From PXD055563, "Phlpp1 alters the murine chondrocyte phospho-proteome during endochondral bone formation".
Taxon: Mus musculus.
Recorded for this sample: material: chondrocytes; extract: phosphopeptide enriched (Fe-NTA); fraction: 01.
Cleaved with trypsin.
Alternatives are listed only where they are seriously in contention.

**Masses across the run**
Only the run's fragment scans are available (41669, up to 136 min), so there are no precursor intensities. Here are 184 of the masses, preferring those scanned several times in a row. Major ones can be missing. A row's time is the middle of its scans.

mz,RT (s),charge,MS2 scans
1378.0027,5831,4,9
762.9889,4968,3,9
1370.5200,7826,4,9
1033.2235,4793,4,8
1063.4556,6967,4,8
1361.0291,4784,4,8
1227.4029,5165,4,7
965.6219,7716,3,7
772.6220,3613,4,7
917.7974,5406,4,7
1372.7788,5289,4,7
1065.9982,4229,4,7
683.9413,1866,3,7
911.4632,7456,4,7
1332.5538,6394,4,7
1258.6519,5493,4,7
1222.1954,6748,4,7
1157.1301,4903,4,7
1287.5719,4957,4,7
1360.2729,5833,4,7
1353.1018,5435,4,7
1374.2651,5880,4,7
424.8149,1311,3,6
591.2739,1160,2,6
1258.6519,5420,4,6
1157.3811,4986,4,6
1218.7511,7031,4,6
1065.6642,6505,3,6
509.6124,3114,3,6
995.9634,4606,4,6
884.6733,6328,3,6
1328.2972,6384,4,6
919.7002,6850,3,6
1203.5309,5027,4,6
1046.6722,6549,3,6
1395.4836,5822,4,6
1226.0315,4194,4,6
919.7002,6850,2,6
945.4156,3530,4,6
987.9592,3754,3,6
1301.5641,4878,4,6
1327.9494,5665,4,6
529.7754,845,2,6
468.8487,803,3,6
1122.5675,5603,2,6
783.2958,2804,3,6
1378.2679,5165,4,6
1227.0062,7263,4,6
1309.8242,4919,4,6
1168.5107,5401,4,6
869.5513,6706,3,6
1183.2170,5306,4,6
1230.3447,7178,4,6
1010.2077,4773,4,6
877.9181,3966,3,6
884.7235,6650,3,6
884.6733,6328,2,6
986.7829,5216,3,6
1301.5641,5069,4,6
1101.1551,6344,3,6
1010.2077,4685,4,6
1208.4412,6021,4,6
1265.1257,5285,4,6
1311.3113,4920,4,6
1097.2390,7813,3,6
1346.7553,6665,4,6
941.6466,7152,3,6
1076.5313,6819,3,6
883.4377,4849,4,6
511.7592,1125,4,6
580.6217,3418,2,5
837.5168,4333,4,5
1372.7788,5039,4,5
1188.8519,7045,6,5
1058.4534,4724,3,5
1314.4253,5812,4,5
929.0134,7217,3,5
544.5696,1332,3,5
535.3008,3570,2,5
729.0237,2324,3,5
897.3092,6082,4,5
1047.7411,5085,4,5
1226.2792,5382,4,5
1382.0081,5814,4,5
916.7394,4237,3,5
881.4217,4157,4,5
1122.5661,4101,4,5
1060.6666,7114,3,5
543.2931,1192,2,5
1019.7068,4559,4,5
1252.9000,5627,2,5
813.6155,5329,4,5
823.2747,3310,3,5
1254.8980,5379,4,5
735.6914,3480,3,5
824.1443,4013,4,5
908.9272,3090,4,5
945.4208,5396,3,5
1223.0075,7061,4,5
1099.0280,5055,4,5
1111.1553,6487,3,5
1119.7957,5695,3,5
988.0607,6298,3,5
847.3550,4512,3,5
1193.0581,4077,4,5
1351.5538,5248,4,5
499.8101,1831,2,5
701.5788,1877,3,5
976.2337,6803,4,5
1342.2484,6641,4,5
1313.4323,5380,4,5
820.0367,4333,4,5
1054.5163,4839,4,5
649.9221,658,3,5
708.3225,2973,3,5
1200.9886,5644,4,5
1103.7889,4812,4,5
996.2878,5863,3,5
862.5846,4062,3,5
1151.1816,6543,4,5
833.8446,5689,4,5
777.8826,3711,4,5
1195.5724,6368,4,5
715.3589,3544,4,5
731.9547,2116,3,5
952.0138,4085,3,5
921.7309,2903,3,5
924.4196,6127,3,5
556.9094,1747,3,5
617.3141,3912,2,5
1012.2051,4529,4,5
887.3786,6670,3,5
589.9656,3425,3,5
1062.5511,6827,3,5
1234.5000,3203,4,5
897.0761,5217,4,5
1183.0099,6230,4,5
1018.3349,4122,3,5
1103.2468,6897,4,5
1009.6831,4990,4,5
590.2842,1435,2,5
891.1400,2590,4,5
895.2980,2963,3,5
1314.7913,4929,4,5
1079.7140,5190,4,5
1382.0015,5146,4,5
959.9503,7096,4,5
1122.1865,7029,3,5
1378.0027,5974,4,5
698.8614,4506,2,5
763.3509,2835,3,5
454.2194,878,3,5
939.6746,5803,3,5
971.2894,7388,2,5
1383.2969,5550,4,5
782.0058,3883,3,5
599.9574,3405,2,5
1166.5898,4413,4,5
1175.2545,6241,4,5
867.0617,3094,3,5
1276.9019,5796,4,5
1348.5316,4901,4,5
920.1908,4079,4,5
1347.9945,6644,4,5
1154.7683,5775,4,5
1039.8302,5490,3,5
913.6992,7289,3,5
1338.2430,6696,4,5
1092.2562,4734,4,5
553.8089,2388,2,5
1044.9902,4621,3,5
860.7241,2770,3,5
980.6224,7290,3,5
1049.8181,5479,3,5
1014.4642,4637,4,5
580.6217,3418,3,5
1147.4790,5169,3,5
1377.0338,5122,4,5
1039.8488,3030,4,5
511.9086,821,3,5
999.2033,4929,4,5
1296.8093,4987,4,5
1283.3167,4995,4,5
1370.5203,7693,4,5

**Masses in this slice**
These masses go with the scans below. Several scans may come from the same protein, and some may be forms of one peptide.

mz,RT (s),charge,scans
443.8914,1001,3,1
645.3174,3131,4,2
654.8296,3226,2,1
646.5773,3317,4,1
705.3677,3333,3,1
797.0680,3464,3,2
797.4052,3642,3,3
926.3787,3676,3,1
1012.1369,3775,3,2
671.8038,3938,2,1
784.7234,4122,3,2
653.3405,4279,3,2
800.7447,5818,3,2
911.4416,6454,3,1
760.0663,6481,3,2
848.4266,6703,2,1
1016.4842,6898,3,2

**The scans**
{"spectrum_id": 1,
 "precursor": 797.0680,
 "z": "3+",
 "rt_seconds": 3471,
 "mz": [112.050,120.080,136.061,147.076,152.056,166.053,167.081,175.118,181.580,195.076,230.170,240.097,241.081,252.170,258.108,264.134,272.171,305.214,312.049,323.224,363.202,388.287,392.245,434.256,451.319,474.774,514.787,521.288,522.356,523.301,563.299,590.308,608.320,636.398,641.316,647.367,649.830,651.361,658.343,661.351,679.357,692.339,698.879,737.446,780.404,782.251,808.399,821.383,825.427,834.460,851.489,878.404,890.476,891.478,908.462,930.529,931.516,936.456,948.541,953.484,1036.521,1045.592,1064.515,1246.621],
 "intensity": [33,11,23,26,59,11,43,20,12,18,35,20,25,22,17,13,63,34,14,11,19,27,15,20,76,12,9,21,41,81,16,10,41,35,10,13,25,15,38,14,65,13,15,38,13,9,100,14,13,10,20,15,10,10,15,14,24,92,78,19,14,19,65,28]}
Fragment annotation: 240.10 = int EQ-H2O, 258.11 = int EQ, 305.21 = whole tag, 392.25 = b1, 451.32 = y1, 474.77 = y6(2+), 514.79 = y7-NH3(2+), 521.29 = b2, 522.36 = y2, 523.30 = y7(2+), 590.31 = b3-H2O, 608.32 = b3, 636.40 = y3, 651.36 = a4, 661.35 = b4-H2O, 679.36 = b4, 737.45 = y4, 780.40 = a5, 808.40 = b5, 834.46 = y5-NH3, 851.49 = y5, 908.46 = a6, 930.53 = y6-H2O, 931.52 = y6-NH3, 936.46 = b6, 948.54 = y6, 1036.52 = a7, 1045.59 = y7, 1064.52 = b7, 1246.62 = b9-H3PO4
Interpretation: (tmtpro)-SESAEQQIS(ph)PPNTNAK(tmtpro) [confident]
Source protein: Transcription factor HIVEP2 (Hivep2, Q3UHF7)

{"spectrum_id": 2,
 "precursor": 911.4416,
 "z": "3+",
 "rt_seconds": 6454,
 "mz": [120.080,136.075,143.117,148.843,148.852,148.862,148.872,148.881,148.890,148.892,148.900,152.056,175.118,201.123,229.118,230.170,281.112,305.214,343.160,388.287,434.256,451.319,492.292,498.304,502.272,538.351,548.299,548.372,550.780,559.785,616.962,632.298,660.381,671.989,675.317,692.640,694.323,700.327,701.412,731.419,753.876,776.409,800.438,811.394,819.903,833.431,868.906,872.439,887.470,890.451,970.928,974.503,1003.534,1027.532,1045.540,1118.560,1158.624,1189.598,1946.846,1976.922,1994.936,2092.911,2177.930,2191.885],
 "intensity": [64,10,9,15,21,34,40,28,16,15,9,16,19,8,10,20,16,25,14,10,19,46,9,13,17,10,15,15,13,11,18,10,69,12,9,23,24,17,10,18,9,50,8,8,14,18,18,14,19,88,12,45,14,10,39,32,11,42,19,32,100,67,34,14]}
Fragment annotation: 120.08 = immonium F, 175.12 = y1, 305.21 = whole tag, 343.16 = int NLD, 434.26 = b1, 492.29 = y4, 548.30 = b2, 660.38 = y6, 731.42 = y7, 776.41 = b4, 800.44 = y8-H3PO4, 833.43 = b5, 872.44 = b6-H2O, 887.47 = y9-H3PO4, 890.45 = b6, 974.50 = y10-H3PO4, 1003.53 = b7, 1045.54 = y11-H3PO4, 1118.56 = b8, 1158.62 = y12-H3PO4, 1189.60 = b9
Interpretation: (tmtpro)-ENLDGGLDAAESLASSS(ph)APAGFIR [fairly confident]; (tmtpro)-ENLDGGLDAAESLASS(ph)SAPAGFIR [doubtful]
Same sequence; the site is what is uncertain.
Source protein: Tyrosine-protein kinase ABL2 (Abl2, Q4JIM5)

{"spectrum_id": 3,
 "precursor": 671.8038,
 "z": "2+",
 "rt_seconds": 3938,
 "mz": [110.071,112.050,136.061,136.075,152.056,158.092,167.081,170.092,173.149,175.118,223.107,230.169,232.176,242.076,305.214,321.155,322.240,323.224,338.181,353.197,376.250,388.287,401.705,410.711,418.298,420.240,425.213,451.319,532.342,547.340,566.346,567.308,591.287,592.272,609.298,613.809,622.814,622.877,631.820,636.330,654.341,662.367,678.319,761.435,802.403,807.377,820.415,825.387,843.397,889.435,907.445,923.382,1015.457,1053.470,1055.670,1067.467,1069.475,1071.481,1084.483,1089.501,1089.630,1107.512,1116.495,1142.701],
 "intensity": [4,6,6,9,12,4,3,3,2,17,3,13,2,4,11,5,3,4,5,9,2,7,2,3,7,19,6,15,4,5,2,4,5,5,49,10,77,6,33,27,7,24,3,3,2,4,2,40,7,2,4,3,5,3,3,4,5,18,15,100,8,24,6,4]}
Fragment annotation: 136.08 = immonium Y, 158.09 = y1-NH3, 175.12 = y1, 305.21 = whole tag, 321.16 = y2-NH3, 338.18 = y2, 420.24 = b1, 425.21 = y3, 567.31 = b2, 591.29 = y5-H2O, 592.27 = y5-NH3, 609.30 = y5, 622.81 = prec-H3PO4(2+), 636.33 = b3-H3PO4, 678.32 = y6-H3PO4, 820.42 = b5-H3PO4, 825.39 = y7-H3PO4, 907.45 = b6-H3PO4
Interpretation: (tmtpro)-DFS(ph)PSSYR [confident]
Source protein: Transcription factor HIVEP2 (Hivep2, Q3UHF7)

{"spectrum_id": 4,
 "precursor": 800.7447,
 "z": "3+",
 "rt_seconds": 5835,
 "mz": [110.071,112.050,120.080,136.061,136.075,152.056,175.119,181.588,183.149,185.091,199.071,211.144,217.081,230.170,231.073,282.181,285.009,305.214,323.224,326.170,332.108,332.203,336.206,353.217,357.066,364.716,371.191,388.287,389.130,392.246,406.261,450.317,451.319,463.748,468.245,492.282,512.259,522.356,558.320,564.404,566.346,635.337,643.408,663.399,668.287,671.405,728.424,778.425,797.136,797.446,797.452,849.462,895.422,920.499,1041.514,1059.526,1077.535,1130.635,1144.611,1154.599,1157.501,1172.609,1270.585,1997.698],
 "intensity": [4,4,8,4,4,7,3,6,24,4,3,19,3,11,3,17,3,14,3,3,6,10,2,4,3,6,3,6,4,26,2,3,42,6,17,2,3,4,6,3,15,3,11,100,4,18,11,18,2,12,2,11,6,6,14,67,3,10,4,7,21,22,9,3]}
Fragment annotation: 183.15 = int LP-CO, 199.07 = int SE-H2O, 211.14 = int LP, 217.08 = int SE, 282.18 = int PLA, 305.21 = whole tag, 326.17 = int DLP, 332.11 = int SED, 332.20 = y3(2+), 353.22 = int PLAA, 371.19 = int LAAD, 389.13 = int GSED, 392.25 = b1, 451.32 = y1, 468.25 = int PLAAD, 558.32 = b3-H3PO4, 566.35 = y2, 663.40 = y3, 671.41 = b4-H3PO4, 728.42 = b5-H3PO4, 778.43 = y4, 849.46 = y5, 895.42 = b6-H2O, 920.50 = y6, 1059.53 = b8-H3PO4, 1130.64 = y8, 1157.50 = b8, 1172.61 = b9-H3PO4, 1270.59 = b9
Interpretation: (tmtpro)-SPS(ph)LGSEDLPLAADPDK(tmtpro) [confident]
Source protein: Transcription factor HIVEP2 (Hivep2, Q3UHF7)

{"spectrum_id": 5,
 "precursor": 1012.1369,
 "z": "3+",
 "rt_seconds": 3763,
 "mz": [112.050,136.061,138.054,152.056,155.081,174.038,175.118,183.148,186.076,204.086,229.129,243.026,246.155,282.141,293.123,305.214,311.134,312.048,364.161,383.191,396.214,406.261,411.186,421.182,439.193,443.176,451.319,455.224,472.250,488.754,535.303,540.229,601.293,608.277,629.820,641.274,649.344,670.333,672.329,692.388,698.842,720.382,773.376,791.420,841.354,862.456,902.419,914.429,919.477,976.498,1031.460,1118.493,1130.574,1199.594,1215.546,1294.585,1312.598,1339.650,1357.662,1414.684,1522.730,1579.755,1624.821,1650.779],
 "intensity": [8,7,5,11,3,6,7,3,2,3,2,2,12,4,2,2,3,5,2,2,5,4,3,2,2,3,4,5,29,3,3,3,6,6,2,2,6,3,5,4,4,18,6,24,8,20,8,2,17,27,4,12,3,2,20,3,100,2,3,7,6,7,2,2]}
Fragment annotation: 155.08 = int GP, 175.12 = y1, 229.13 = y2-NH3, 246.16 = y2, 305.21 = whole tag, 406.26 = b1, 411.19 = int PPSE, 443.18 = int PSEE, 455.22 = y4-NH3, 472.25 = y4, 535.30 = b2, 540.23 = int PPSEE, 601.29 = y5, 608.28 = y11(2+), 641.27 = int PPSEET, 649.34 = b4, 672.33 = y6, 692.39 = a5, 720.38 = b5, 773.38 = y7, 791.42 = b6, 862.46 = b7, 902.42 = y8, 919.48 = b8, 976.50 = b9, 1031.46 = y9, 1118.49 = y10, 1130.57 = b11, 1199.59 = b12-H3PO4, 1215.55 = y11, 1294.59 = y12-H2O, 1312.60 = y12, 1357.66 = b14-H3PO4, 1414.68 = b15-H3PO4, 1522.73 = y14, 1579.76 = y15, 1624.82 = b17-H3PO4, 1650.78 = y16
Interpretation: (tmtpro)-TEGGAAAGGPGS(ph)SAGPLPPSEETAEPEAR [leaning]; (tmtpro)-TEGGAAAGGPGSS(ph)AGPLPPSEETAEPEAR [doubtful]
Same sequence; the site is what is uncertain.
Source protein: Period circadian protein homolog 1 (Per1, O35973)

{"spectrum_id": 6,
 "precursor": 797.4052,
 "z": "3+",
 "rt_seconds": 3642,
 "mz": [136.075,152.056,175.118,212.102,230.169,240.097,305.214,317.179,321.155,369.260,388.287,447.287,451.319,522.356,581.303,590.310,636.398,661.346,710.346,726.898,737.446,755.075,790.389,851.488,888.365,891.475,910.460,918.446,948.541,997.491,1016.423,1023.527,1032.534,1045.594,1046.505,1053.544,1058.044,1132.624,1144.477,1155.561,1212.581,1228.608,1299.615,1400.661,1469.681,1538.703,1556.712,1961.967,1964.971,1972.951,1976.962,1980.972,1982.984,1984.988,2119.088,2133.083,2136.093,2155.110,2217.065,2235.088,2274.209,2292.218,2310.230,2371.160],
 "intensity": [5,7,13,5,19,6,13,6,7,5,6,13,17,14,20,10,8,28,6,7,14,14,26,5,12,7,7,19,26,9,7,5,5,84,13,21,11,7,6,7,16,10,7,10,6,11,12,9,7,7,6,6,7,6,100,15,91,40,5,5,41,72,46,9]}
Fragment annotation: 305.21 = whole tag, 451.32 = y1, 522.36 = y2, 590.31 = b3-H3PO4, 636.40 = y3, 661.35 = b4-H3PO4, 737.45 = y4, 790.39 = b5-H3PO4, 851.49 = y5, 888.37 = b5, 918.45 = b6-H3PO4, 948.54 = y6, 1016.42 = b6, 1045.59 = y7, 1046.51 = b7-H3PO4, 1132.62 = y8, 1144.48 = b7, 1538.70 = b11
Interpretation: (tmtpro)-SES(ph)AEQQISPPNTNAK(tmtpro) at M+1 [fairly confident]; (tmtpro)-S(ph)ESAEQQISPPNTNAK(tmtpro) at M+1 [doubtful]
Same sequence; the site is what is uncertain.
Source protein: Transcription factor HIVEP2 (Hivep2, Q3UHF7)

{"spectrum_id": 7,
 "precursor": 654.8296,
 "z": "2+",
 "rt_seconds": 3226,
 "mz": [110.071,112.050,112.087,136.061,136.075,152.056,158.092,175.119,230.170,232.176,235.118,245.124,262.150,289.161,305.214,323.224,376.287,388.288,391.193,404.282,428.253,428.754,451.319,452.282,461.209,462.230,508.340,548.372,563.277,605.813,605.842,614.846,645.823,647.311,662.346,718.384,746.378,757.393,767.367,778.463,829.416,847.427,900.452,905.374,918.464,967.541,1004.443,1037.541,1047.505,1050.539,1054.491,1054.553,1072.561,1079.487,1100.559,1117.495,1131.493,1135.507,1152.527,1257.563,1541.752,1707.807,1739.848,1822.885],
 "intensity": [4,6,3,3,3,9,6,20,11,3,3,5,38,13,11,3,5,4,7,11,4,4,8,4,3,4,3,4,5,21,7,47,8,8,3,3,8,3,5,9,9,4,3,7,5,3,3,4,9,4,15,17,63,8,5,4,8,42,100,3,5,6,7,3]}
Fragment annotation: 112.09 = immonium R-NH3, 136.08 = immonium Y, 158.09 = y1-NH3, 175.12 = y1, 245.12 = y2-NH3, 262.15 = y2, 305.21 = whole tag, 376.29 = a1, 391.19 = y3, 404.28 = b1, 462.23 = y4, 563.28 = y5, 605.84 = prec-H3PO4(2+), 645.82 = prec-H2O(2+), 647.31 = b2, 662.35 = y6, 718.38 = a3, 746.38 = b3, 829.42 = b4-H2O, 847.43 = b4, 900.45 = b5-H2O, 905.37 = y7, 918.46 = b5, 1047.51 = b6
Interpretation: (tmtpro)-VY(ph)VTAESR [confident]
Source protein: Tyrosine-protein kinase ABL2 (Abl2, Q4JIM5)

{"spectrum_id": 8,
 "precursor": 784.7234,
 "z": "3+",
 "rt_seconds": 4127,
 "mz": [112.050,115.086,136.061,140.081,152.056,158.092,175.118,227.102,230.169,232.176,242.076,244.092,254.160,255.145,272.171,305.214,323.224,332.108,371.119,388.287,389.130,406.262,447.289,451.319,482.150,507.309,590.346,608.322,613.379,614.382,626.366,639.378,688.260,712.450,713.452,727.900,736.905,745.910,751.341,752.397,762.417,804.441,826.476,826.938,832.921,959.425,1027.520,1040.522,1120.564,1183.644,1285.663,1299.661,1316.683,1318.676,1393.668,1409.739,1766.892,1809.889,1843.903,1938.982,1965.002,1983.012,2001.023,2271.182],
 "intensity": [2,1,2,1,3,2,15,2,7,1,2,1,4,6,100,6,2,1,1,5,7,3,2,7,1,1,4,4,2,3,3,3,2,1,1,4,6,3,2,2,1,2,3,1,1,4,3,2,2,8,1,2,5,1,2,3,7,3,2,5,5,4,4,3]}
Fragment annotation: 158.09 = y1-NH3, 175.12 = y1, 244.09 = int QD, 254.16 = y2-H2O, 255.15 = y2-NH3, 272.17 = y2, 305.21 = whole tag, 406.26 = b1, 507.31 = b2, 590.35 = b3-H3PO4, 688.26 = int PTMQDD, 832.92 = y11(2+), 959.43 = y8, 1983.01 = b12-H3PO4
Interpretation: (tmtpro)-TTT(ph)WSK(tmtpro)PTMQDDPR [leaning]; (tmtpro)-TT(ph)TWSK(tmtpro)PTMQDDPR [doubtful]; (tmtpro)-TTTWS(ph)K(tmtpro)PTMQDDPR [doubtful]
Same sequence; the site is what is uncertain.
Source protein: E3 ubiquitin-protein ligase NEDD4 (Nedd4, P46935)

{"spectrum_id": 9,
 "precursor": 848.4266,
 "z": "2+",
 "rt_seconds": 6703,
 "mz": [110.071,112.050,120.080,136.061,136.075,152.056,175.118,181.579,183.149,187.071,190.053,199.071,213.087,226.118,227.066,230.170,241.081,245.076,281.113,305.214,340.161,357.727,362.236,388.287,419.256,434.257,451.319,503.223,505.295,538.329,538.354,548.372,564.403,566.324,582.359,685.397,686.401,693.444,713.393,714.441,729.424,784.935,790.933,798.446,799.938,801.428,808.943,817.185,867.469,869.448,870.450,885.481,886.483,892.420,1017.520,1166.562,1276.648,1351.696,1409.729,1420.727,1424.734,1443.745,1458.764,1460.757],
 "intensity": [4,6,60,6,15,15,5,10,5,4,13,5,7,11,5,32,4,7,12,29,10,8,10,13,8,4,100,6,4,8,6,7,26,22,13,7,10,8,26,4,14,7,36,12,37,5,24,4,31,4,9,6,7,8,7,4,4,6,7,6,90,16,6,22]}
Fragment annotation: 120.08 = immonium F, 305.21 = whole tag, 362.24 = b1, 419.26 = b2, 451.32 = y1, 538.33 = a3, 566.32 = b3, 582.36 = y2, 685.40 = a4, 713.39 = b4, 729.42 = y3, 798.45 = y4-H3PO4, 869.45 = b6-H3PO4, 885.48 = y5-H3PO4
Interpretation: (tmtpro)-GGFFSS(ph)FMK(tmtpro) [fairly confident]; (tmtpro)-GGFFS(ph)SFMK(tmtpro) [doubtful]
Same sequence; the site is what is uncertain.
Source protein: Tyrosine-protein kinase ABL2 (Abl2, Q4JIM5)

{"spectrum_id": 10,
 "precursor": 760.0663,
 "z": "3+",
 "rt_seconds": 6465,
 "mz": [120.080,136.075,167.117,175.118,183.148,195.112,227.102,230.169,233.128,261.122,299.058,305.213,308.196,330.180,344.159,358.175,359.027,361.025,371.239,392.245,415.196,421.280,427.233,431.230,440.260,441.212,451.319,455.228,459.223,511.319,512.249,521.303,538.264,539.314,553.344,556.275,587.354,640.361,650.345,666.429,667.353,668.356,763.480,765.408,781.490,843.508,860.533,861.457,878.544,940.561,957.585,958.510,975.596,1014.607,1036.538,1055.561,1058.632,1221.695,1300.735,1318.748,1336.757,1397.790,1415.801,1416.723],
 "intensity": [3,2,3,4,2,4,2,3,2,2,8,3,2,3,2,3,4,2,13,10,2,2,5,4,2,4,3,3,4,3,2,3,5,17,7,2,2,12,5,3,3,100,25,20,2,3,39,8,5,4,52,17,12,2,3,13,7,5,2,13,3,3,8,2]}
Fragment annotation: 120.08 = immonium F, 136.08 = immonium Y, 167.12 = int PP-CO, 175.12 = y1, 195.11 = int PP, 227.10 = int EP, 233.13 = int PY-CO, 261.12 = int PY, 305.21 = whole tag, 308.20 = int PPI, 358.18 = int PPY, 371.24 = y3, 392.25 = b1, 421.28 = int PPIL, 431.23 = y7(2+), 440.26 = y4-H3PO4, 455.23 = int PPPY, 459.22 = int PPYT, 511.32 = a2, 521.30 = b2-H2O, 539.31 = b2, 553.34 = y5-H3PO4, 556.28 = int PPPYT, 640.36 = a3, 650.35 = b3-H2O, 666.43 = y6-H3PO4, 668.36 = b3, 763.48 = y7-H3PO4, 765.41 = b4, 860.53 = y8-H3PO4, 861.46 = y7, 957.59 = y9-H3PO4, 958.51 = y8, 1055.56 = y9, 1058.63 = y10-H3PO4, 1221.70 = y11-H3PO4, 1318.75 = y12-H3PO4, 1415.80 = y13-H3PO4, 1416.72 = y12
Interpretation: (tmtpro)-SFEPPPYTPPPILS(ph)PVR [confident]
Source protein: Mitotic deacetylase associated SANT domain protein (Mideas, E9Q2I4)

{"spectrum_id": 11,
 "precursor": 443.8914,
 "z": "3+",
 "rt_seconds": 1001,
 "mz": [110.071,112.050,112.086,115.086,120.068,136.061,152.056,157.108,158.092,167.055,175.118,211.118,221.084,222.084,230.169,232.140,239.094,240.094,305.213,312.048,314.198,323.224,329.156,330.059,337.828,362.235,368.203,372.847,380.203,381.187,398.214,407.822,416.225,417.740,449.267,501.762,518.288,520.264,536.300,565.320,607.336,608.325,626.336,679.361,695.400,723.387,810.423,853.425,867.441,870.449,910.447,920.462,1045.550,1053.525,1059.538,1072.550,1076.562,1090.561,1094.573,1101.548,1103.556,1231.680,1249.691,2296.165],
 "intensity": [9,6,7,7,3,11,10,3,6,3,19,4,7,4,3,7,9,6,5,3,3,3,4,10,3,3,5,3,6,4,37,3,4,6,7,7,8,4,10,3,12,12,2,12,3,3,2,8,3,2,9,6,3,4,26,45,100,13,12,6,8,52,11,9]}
Fragment annotation: 112.09 = immonium R-NH3, 157.11 = y1-H2O, 158.09 = y1-NH3, 175.12 = y1, 232.14 = y2, 305.21 = whole tag, 362.24 = b1, 398.21 = y4-H3PO4, 417.74 = b6(2+), 449.27 = b2, 518.29 = b3-H2O, 536.30 = b3, 607.34 = b4, 870.45 = y9-H3PO4
Interpretation: (tmtpro)-GSSAARPS(ph)GR [confident]
Source protein: Tyrosine-protein kinase ABL2 (Abl2, Q4JIM5)

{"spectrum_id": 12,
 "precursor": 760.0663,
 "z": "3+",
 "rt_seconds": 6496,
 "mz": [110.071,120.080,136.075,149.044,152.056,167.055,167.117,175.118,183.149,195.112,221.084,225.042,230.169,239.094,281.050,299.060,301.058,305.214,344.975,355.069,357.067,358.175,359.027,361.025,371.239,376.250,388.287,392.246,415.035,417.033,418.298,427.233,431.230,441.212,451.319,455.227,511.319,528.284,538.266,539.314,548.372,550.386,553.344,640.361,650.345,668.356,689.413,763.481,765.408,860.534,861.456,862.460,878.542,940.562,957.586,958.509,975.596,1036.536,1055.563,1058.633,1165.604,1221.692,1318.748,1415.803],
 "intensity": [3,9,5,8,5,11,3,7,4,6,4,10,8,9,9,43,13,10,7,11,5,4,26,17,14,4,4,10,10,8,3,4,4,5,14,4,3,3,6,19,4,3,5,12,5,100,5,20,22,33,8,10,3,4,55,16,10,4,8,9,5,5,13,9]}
The same precursor as scan 10. Shared peaks include that scan's b3, b4, y1, y3, y7, y7(2+), y8 and y9.
Fragment annotation: 120.08 = immonium F, 136.08 = immonium Y, 167.12 = int PP-CO, 175.12 = y1, 195.11 = int PP, 305.21 = whole tag, 358.18 = int PPY, 371.24 = y3, 392.25 = b1, 431.23 = y7(2+), 455.23 = int PPPY, 511.32 = a2, 528.28 = y9(2+), 539.31 = b2, 553.34 = y5-H3PO4, 640.36 = a3, 650.35 = b3-H2O, 668.36 = b3, 763.48 = y7-H3PO4, 765.41 = b4, 860.53 = y8-H3PO4, 861.46 = y7, 862.46 = b5, 957.59 = y9-H3PO4, 958.51 = y8, 1055.56 = y9, 1058.63 = y10-H3PO4, 1221.69 = y11-H3PO4, 1318.75 = y12-H3PO4, 1415.80 = y13-H3PO4
Interpretation: (tmtpro)-SFEPPPYTPPPILS(ph)PVR [confident]
Source protein: Mitotic deacetylase associated SANT domain protein (Mideas, E9Q2I4)

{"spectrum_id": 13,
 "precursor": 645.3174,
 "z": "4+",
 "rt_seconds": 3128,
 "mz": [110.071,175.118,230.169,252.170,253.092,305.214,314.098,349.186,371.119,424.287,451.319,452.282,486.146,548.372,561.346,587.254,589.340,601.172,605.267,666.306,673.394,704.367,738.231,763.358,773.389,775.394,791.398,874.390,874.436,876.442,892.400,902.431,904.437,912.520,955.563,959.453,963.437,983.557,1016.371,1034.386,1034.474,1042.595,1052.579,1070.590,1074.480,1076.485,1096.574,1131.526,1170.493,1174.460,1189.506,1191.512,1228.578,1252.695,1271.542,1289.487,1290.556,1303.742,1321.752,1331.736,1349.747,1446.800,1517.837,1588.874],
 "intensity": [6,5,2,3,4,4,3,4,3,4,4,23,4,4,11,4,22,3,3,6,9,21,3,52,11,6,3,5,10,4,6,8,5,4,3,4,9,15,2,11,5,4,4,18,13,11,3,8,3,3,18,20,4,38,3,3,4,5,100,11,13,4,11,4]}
Fragment annotation: none
Interpretation: none found

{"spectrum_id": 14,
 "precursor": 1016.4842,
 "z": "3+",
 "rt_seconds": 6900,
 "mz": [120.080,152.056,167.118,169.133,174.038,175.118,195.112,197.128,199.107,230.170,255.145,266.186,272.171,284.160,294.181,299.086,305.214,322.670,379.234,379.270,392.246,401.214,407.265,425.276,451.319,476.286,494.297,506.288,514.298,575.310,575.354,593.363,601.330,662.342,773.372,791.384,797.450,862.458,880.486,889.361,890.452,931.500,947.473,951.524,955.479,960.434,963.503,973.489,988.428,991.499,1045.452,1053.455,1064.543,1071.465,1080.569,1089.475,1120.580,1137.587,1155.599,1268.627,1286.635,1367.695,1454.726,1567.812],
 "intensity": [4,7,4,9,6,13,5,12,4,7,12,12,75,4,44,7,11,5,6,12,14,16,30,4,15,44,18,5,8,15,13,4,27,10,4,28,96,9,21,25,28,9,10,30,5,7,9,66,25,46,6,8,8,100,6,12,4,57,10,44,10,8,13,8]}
Fragment annotation: 167.12 = int PP-CO, 169.13 = int PV-CO, 175.12 = y1, 195.11 = int PP, 197.13 = int PV, 199.11 = int TP, 255.15 = y2-NH3, 272.17 = y2, 284.16 = int PVS, 294.18 = int PPV, 305.21 = whole tag, 392.25 = b1, 401.21 = y3, 407.27 = int PPVL, 494.30 = int PPVLS, 506.29 = b2, 514.30 = y4, 575.31 = b3-H3PO4, 593.36 = int PPVLSV, 601.33 = y5, 662.34 = b4-H3PO4, 791.38 = b5-H3PO4, 797.45 = y7, 880.49 = y8-H3PO4, 889.36 = b5, 890.45 = b6-H3PO4, 951.52 = y9-H3PO4, 960.43 = a6, 988.43 = b6, 991.50 = b7-H3PO4, 1071.47 = b7-H2O, 1080.57 = y10-H3PO4, 1089.48 = b7, 1137.59 = y11-H3PO4, 1268.63 = y12-H3PO4, 1367.70 = y13-H3PO4, 1454.73 = y14-H3PO4, 1567.81 = y15-H3PO4
Interpretation: (tmtpro)-SNS(ph)SEVTPPVLSVMGEAT(ph)PVSIEPR [leaning]; (tmtpro)-SNSS(ph)EVTPPVLSVMGEAT(ph)PVSIEPR [doubtful]
Same sequence; the site is what is uncertain.
Source protein: Mitotic deacetylase associated SANT domain protein (Mideas, E9Q2I4)

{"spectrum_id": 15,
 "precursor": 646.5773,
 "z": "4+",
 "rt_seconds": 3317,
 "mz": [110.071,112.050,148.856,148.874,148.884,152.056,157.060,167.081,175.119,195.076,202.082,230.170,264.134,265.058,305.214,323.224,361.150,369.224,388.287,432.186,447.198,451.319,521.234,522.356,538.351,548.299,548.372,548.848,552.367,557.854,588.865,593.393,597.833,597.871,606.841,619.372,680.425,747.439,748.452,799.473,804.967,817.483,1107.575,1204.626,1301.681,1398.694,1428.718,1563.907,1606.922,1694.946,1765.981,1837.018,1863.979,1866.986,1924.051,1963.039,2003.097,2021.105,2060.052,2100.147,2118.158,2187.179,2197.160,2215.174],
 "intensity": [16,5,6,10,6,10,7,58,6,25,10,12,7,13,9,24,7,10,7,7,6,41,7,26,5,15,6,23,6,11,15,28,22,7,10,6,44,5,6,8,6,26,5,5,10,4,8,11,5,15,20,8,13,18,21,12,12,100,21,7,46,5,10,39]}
Fragment annotation: 110.07 = immonium H, 305.21 = whole tag, 451.32 = y1, 522.36 = y2, 593.39 = y3, 680.43 = y4, 799.47 = y5-H2O, 817.48 = y5
Interpretation: (tmtpro)-SNPS(ph)PPSAAMGSAVQHSAAK(tmtpro) [leaning]; (tmtpro)-S(ph)NPSPPSAAMGSAVQHSAAK(tmtpro) [doubtful]; (tmtpro)-SNPSPPS(ph)AAMGSAVQHSAAK(tmtpro) [doubtful]
Same sequence; the site is what is uncertain.
Source protein: Nuclear pore complex protein Nup214 (Nup214, Q80U93)

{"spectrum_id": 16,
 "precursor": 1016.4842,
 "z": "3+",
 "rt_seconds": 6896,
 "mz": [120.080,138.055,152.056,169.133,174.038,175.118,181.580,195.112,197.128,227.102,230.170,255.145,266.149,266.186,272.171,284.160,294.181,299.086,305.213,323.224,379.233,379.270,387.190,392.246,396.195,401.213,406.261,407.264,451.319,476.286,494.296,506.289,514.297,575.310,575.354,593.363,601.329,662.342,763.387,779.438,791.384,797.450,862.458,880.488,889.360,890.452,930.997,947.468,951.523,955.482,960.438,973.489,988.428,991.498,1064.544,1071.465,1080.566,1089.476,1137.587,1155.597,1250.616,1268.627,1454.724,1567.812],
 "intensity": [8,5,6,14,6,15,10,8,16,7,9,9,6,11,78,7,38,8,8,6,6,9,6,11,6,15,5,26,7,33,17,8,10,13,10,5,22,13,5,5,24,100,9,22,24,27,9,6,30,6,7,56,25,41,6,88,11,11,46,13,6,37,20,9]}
Fragment annotation: 169.13 = int PV-CO, 175.12 = y1, 195.11 = int PP, 197.13 = int PV, 227.10 = int EP, 255.15 = y2-NH3, 266.15 = int PVS-H2O, 272.17 = y2, 284.16 = int PVS, 294.18 = int PPV, 305.21 = whole tag, 392.25 = b1, 401.21 = y3, 407.26 = int PPVL, 494.30 = int PPVLS, 506.29 = b2, 514.30 = y4, 575.31 = b3-H3PO4, 593.36 = int PPVLSV, 601.33 = y5, 662.34 = b4-H3PO4, 779.44 = y7-H2O, 791.38 = b5-H3PO4, 797.45 = y7, 880.49 = y8-H3PO4, 889.36 = b5, 890.45 = b6-H3PO4, 931.00 = y18-H3PO4(2+), 951.52 = y9-H3PO4, 960.44 = a6, 988.43 = b6, 991.50 = b7-H3PO4, 1071.47 = b7-H2O, 1080.57 = y10-H3PO4, 1089.48 = b7, 1137.59 = y11-H3PO4, 1268.63 = y12-H3PO4, 1454.72 = y14-H3PO4, 1567.81 = y15-H3PO4
Interpretation: (tmtpro)-SNS(ph)SEVTPPVLSVMGEAT(ph)PVSIEPR [leaning]; (tmtpro)-SNSS(ph)EVTPPVLSVMGEAT(ph)PVSIEPR [doubtful]
Same sequence; the site is what is uncertain.
Source protein: Mitotic deacetylase associated SANT domain protein (Mideas, E9Q2I4)

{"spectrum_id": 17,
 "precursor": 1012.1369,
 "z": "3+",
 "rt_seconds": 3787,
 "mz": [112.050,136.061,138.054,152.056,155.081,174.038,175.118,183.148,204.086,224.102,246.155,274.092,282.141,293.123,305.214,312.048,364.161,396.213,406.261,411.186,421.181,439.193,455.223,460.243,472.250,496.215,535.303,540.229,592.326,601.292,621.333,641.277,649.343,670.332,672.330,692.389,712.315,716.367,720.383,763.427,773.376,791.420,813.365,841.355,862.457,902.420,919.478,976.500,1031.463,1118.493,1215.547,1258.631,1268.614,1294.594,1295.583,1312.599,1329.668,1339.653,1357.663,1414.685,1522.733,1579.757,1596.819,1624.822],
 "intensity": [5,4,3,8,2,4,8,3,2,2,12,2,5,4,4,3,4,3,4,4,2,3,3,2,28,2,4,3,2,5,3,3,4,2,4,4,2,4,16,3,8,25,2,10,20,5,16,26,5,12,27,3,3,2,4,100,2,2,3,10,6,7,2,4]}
Fragment annotation: 155.08 = int GP, 175.12 = y1, 246.16 = y2, 305.21 = whole tag, 406.26 = b1, 411.19 = int PPSE, 455.22 = y4-NH3, 472.25 = y4, 535.30 = b2, 540.23 = int PPSEE, 592.33 = b3, 601.29 = y5, 641.28 = int PPSEET, 649.34 = b4, 672.33 = y6, 692.39 = a5, 720.38 = b5, 763.43 = a6, 773.38 = y7, 791.42 = b6, 862.46 = b7, 902.42 = y8, 919.48 = b8, 976.50 = b9, 1031.46 = y9, 1118.49 = y10, 1215.55 = y11, 1294.59 = y12-H2O, 1295.58 = y12-NH3, 1312.60 = y12, 1357.66 = b14-H3PO4, 1414.69 = b15-H3PO4, 1522.73 = y14, 1579.76 = y15, 1624.82 = b17-H3PO4
Interpretation: (tmtpro)-TEGGAAAGGPGS(ph)SAGPLPPSEETAEPEAR [tentative]; (tmtpro)-TEGGAAAGGPGSS(ph)AGPLPPSEETAEPEAR [tentative]
Same sequence; the site is what is uncertain.
Source protein: Period circadian protein homolog 1 (Per1, O35973)

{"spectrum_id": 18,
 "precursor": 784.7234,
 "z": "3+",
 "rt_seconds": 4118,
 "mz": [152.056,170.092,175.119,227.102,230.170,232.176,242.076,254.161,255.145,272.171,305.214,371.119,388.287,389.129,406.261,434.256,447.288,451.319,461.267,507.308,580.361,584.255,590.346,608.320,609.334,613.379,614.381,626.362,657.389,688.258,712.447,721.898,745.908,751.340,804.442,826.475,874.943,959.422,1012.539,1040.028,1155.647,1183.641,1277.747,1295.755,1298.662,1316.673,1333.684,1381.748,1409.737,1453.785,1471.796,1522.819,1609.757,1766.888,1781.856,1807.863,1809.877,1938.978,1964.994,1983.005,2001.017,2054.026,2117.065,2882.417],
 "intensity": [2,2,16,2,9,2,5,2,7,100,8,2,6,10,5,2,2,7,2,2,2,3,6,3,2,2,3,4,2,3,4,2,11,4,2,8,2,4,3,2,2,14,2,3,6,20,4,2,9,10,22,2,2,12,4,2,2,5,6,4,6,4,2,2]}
Fragment annotation: 175.12 = y1, 254.16 = y2-H2O, 255.15 = y2-NH3, 272.17 = y2, 305.21 = whole tag, 406.26 = b1, 507.31 = b2, 590.35 = b3-H3PO4, 688.26 = int PTMQDD, 959.42 = y8, 1295.76 = b6-H3PO4, 1983.01 = b12-H3PO4
Interpretation: (tmtpro)-TTT(ph)WSK(tmtpro)PTMQDDPR [tentative]; (tmtpro)-TTTWS(ph)K(tmtpro)PTMQDDPR [doubtful]; (tmtpro)-TT(ph)TWSK(tmtpro)PTMQDDPR [doubtful]; (tmtpro)-TTTWSK(tmtpro)PT(ph)MQDDPR [doubtful]
Same sequence; the site is what is uncertain.
Source protein: E3 ubiquitin-protein ligase NEDD4 (Nedd4, P46935)

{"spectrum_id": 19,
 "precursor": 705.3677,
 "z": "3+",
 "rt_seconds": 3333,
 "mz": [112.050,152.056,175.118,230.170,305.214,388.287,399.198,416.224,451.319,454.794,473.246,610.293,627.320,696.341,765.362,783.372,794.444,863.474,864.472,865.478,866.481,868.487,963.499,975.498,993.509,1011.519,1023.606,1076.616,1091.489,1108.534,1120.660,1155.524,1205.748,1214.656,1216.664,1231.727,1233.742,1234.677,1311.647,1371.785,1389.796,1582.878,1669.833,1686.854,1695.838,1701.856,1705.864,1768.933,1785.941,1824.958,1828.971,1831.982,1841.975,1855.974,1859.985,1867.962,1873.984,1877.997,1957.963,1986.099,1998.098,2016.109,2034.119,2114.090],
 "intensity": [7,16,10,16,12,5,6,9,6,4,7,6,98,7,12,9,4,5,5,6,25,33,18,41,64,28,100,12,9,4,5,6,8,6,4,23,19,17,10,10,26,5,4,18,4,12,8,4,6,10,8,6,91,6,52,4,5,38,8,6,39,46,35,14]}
Fragment annotation: 175.12 = y1, 305.21 = whole tag, 399.20 = y4-NH3, 416.22 = y4, 454.79 = b3(2+), 473.25 = y5, 610.29 = y7-NH3, 627.32 = y7, 696.34 = y8-H3PO4, 783.37 = y9-H3PO4, 993.51 = y11-H3PO4, 1023.61 = b4, 1091.49 = y11, 1108.53 = y12-H3PO4, 1120.66 = b5, 1205.75 = a6, 1233.74 = b6, 1389.80 = b8-H3PO4, 2114.09 = prec
Interpretation: (tmtpro)-GNK(tmtpro)DPLSS(ph)PGGPGSR [fairly confident]; (tmtpro)-GNK(tmtpro)DPLS(ph)SPGGPGSR [doubtful]
Same sequence; the site is what is uncertain.
Source protein: Echinoderm microtubule-associated protein-like 3 (Eml3, Q8VC03)

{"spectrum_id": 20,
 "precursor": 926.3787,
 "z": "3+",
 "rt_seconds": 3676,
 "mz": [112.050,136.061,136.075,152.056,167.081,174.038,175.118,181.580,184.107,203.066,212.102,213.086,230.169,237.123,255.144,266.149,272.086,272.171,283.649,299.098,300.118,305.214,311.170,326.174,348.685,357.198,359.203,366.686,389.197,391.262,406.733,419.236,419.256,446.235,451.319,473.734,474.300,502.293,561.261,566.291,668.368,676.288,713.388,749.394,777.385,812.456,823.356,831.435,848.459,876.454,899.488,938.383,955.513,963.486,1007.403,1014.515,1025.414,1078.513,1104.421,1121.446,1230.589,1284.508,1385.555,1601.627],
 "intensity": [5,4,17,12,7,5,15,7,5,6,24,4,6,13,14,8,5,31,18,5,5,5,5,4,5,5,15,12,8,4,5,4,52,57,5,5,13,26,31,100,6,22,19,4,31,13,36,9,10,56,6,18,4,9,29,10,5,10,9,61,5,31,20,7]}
Fragment annotation: 136.08 = immonium Y, 175.12 = y1, 184.11 = int PN-CO, 203.07 = int SD, 212.10 = int PN, 255.14 = y2-NH3, 272.17 = y2, 305.21 = whole tag, 311.17 = int PNV, 359.20 = y3, 391.26 = a1, 419.26 = b1, 446.24 = y4, 502.29 = b2-CH4SO, 561.26 = y5, 566.29 = b2, 676.29 = y6, 713.39 = b4-CH4SO, 749.39 = a4, 777.39 = b4, 812.46 = b5-CH4SO, 823.36 = y7, 848.46 = a5, 876.45 = b5, 899.49 = b6-CH4SO, 938.38 = y8, 963.49 = b6, 1007.40 = y9-H3PO4, 1014.52 = b7-CH4SO, 1078.51 = b7, 1121.45 = y10-H3PO4, 1230.59 = b9-CH4SO, 1284.51 = y11-H3PO4, 1385.56 = y12-H3PO4, 1601.63 = y14-H3PO4
Interpretation: (tmtpro)-NM(ox)PNVSDSETYNS(ph)DFDDSSPR [confident]
Source protein: Deoxynucleotidyltransferase terminal-interacting protein 2 (Dnttip2, Q8R2M2)

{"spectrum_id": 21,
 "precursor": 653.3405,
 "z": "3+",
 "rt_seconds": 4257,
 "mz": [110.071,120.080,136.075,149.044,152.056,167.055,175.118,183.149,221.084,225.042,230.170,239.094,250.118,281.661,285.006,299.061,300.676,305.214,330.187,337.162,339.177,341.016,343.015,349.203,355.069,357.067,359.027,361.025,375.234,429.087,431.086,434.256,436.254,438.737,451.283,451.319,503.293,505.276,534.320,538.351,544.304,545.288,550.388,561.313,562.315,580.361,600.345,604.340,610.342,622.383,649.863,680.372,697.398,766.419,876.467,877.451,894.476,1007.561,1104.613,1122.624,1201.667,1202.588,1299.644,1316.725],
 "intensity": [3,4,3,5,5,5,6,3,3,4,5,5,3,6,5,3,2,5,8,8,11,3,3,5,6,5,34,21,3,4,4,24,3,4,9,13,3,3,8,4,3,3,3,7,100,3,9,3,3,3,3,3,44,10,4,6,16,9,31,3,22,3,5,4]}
Fragment annotation: 175.12 = y1, 300.68 = y5(2+), 305.21 = whole tag, 349.20 = y6(2+), 375.23 = y3, 434.26 = b1, 436.25 = int PPLQ, 503.29 = y4, 534.32 = a2, 544.30 = b2-H2O, 545.29 = b2-NH3, 562.32 = b2, 600.35 = y5, 649.86 = y12-H3PO4(2+), 680.37 = y6-NH3, 697.40 = y6, 766.42 = y7-H3PO4, 894.48 = y8-H3PO4, 1007.56 = y9-H3PO4, 1104.61 = y10-H3PO4, 1201.67 = y11-H3PO4, 1202.59 = y10, 1299.64 = y11
Interpretation: (tmtpro)-EQPPPLQS(ph)PPQSLR [confident]
Source protein: Mitotic deacetylase associated SANT domain protein (Mideas, E9Q2I4)

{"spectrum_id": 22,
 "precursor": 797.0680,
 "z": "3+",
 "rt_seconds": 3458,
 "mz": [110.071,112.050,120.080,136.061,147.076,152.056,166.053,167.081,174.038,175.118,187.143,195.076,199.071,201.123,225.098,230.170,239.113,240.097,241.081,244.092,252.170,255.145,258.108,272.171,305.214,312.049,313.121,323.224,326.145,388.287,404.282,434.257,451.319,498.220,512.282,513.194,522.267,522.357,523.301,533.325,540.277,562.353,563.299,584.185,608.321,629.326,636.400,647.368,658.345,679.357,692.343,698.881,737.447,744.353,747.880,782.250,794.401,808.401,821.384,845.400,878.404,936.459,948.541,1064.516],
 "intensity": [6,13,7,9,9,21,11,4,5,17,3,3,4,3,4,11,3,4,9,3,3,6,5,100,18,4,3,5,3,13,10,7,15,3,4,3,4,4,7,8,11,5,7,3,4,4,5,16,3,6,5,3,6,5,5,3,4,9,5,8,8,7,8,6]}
The same precursor as scan 1 and at about the same time. Recurring here: scan 1's b6, b7, y1, y2, y3, y4, y6 and y7(2+).
Fragment annotation: 305.21 = whole tag, 451.32 = y1, 522.36 = y2, 523.30 = y7(2+), 608.32 = b3, 636.40 = y3, 679.36 = b4, 737.45 = y4, 808.40 = b5, 936.46 = b6, 948.54 = y6, 1064.52 = b7
Interpretation: (tmtpro)-SESAEQQIS(ph)PPNTNAK(tmtpro) [fairly confident]
Source protein: Transcription factor HIVEP2 (Hivep2, Q3UHF7)

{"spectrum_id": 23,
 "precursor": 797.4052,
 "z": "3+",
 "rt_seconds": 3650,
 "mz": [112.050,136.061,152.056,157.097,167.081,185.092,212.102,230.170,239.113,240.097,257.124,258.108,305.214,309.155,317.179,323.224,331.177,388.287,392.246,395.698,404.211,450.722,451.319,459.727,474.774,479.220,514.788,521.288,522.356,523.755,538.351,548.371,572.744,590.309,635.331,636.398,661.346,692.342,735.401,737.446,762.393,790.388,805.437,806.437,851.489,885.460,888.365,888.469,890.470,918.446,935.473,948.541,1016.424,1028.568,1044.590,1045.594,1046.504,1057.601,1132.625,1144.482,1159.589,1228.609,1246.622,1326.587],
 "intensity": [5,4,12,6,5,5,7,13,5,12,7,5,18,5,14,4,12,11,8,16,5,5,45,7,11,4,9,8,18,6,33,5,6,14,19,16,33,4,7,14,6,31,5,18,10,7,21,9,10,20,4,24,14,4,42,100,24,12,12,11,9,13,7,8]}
Fragment annotation: 157.10 = int SP-CO, 167.08 = int SP-H2O, 185.09 = int SP, 212.10 = int PN, 240.10 = int EQ-H2O, 257.12 = int QQ, 258.11 = int EQ, 305.21 = whole tag, 309.16 = int PPN, 392.25 = b1, 451.32 = y1, 474.77 = y6(2+), 514.79 = y7-NH3(2+), 521.29 = b2, 522.36 = y2, 590.31 = b3-H3PO4, 636.40 = y3, 661.35 = b4-H3PO4, 737.45 = y4, 790.39 = b5-H3PO4, 851.49 = y5, 888.37 = b5, 918.45 = b6-H3PO4, 948.54 = y6, 1016.42 = b6, 1028.57 = y7-NH3, 1045.59 = y7, 1046.50 = b7-H3PO4, 1132.63 = y8, 1144.48 = b7, 1159.59 = b8-H3PO4, 1246.62 = b9-H3PO4, 1326.59 = b9-H2O
Interpretation: (tmtpro)-SES(ph)AEQQISPPNTNAK(tmtpro) at M+1 [confident]
Source protein: Transcription factor HIVEP2 (Hivep2, Q3UHF7)

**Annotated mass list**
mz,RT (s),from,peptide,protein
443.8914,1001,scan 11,(tmtpro)-GSSAARPS(ph)GR,Abl2
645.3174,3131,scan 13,unassigned,-
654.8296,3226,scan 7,(tmtpro)-VY(ph)VTAESR,Abl2
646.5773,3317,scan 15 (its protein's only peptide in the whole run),(tmtpro)-SNPS(ph)PPSAAMGSAVQHSAAK(tmtpro) (site uncertain),Nup214 (rests on one peptide)
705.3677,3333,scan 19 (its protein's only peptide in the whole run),(tmtpro)-GNK(tmtpro)DPLSS(ph)PGGPGSR (site uncertain),Eml3 (rests on one peptide)
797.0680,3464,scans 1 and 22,(tmtpro)-SESAEQQIS(ph)PPNTNAK(tmtpro),Hivep2
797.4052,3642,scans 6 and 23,(tmtpro)-SES(ph)AEQQISPPNTNAK(tmtpro) at M+1,Hivep2
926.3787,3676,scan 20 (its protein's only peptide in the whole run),(tmtpro)-NM(ox)PNVSDSETYNS(ph)DFDDSSPR,Dnttip2 (rests on one peptide)
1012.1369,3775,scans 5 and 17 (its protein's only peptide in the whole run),(tmtpro)-TEGGAAAGGPGS(ph)SAGPLPPSEETAEPEAR (site uncertain),Per1 (rests on one peptide)
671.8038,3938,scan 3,(tmtpro)-DFS(ph)PSSYR,Hivep2
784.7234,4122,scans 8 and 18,(tmtpro)-TTT(ph)WSK(tmtpro)PTMQDDPR (site uncertain),Nedd4
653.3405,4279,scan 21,(tmtpro)-EQPPPLQS(ph)PPQSLR,Mideas
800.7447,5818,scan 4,(tmtpro)-SPS(ph)LGSEDLPLAADPDK(tmtpro),Hivep2
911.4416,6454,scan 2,(tmtpro)-ENLDGGLDAAESLASSS(ph)APAGFIR (site uncertain),Abl2
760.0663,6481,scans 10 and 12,(tmtpro)-SFEPPPYTPPPILS(ph)PVR,Mideas
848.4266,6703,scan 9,(tmtpro)-GGFFSS(ph)FMK(tmtpro) (site uncertain),Abl2
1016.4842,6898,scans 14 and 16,(tmtpro)-SNS(ph)SEVTPPVLSVMGEAT(ph)PVSIEPR (site uncertain),Mideas

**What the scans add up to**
- Scans 1, 3, 4, 6, 22 and 23: 3 peptides of Transcription factor HIVEP2 (Hivep2, Q3UHF7). These scans cover residues 404-419, 762-778 and 2022-2029 of its 2430 residues.
- Scans 2, 7, 9 and 11: 4 peptides of Tyrosine-protein kinase ABL2 (Abl2, Q4JIM5). These scans cover residues 24-33, 230-237, 590-613 and 651-659 of its 1182 residues.
- Scans 10, 12, 14, 16 and 21: 3 peptides of Mitotic deacetylase associated SANT domain protein (Mideas, E9Q2I4). These scans cover residues 27-40, 640-656 and 690-714 of its 1089 residues.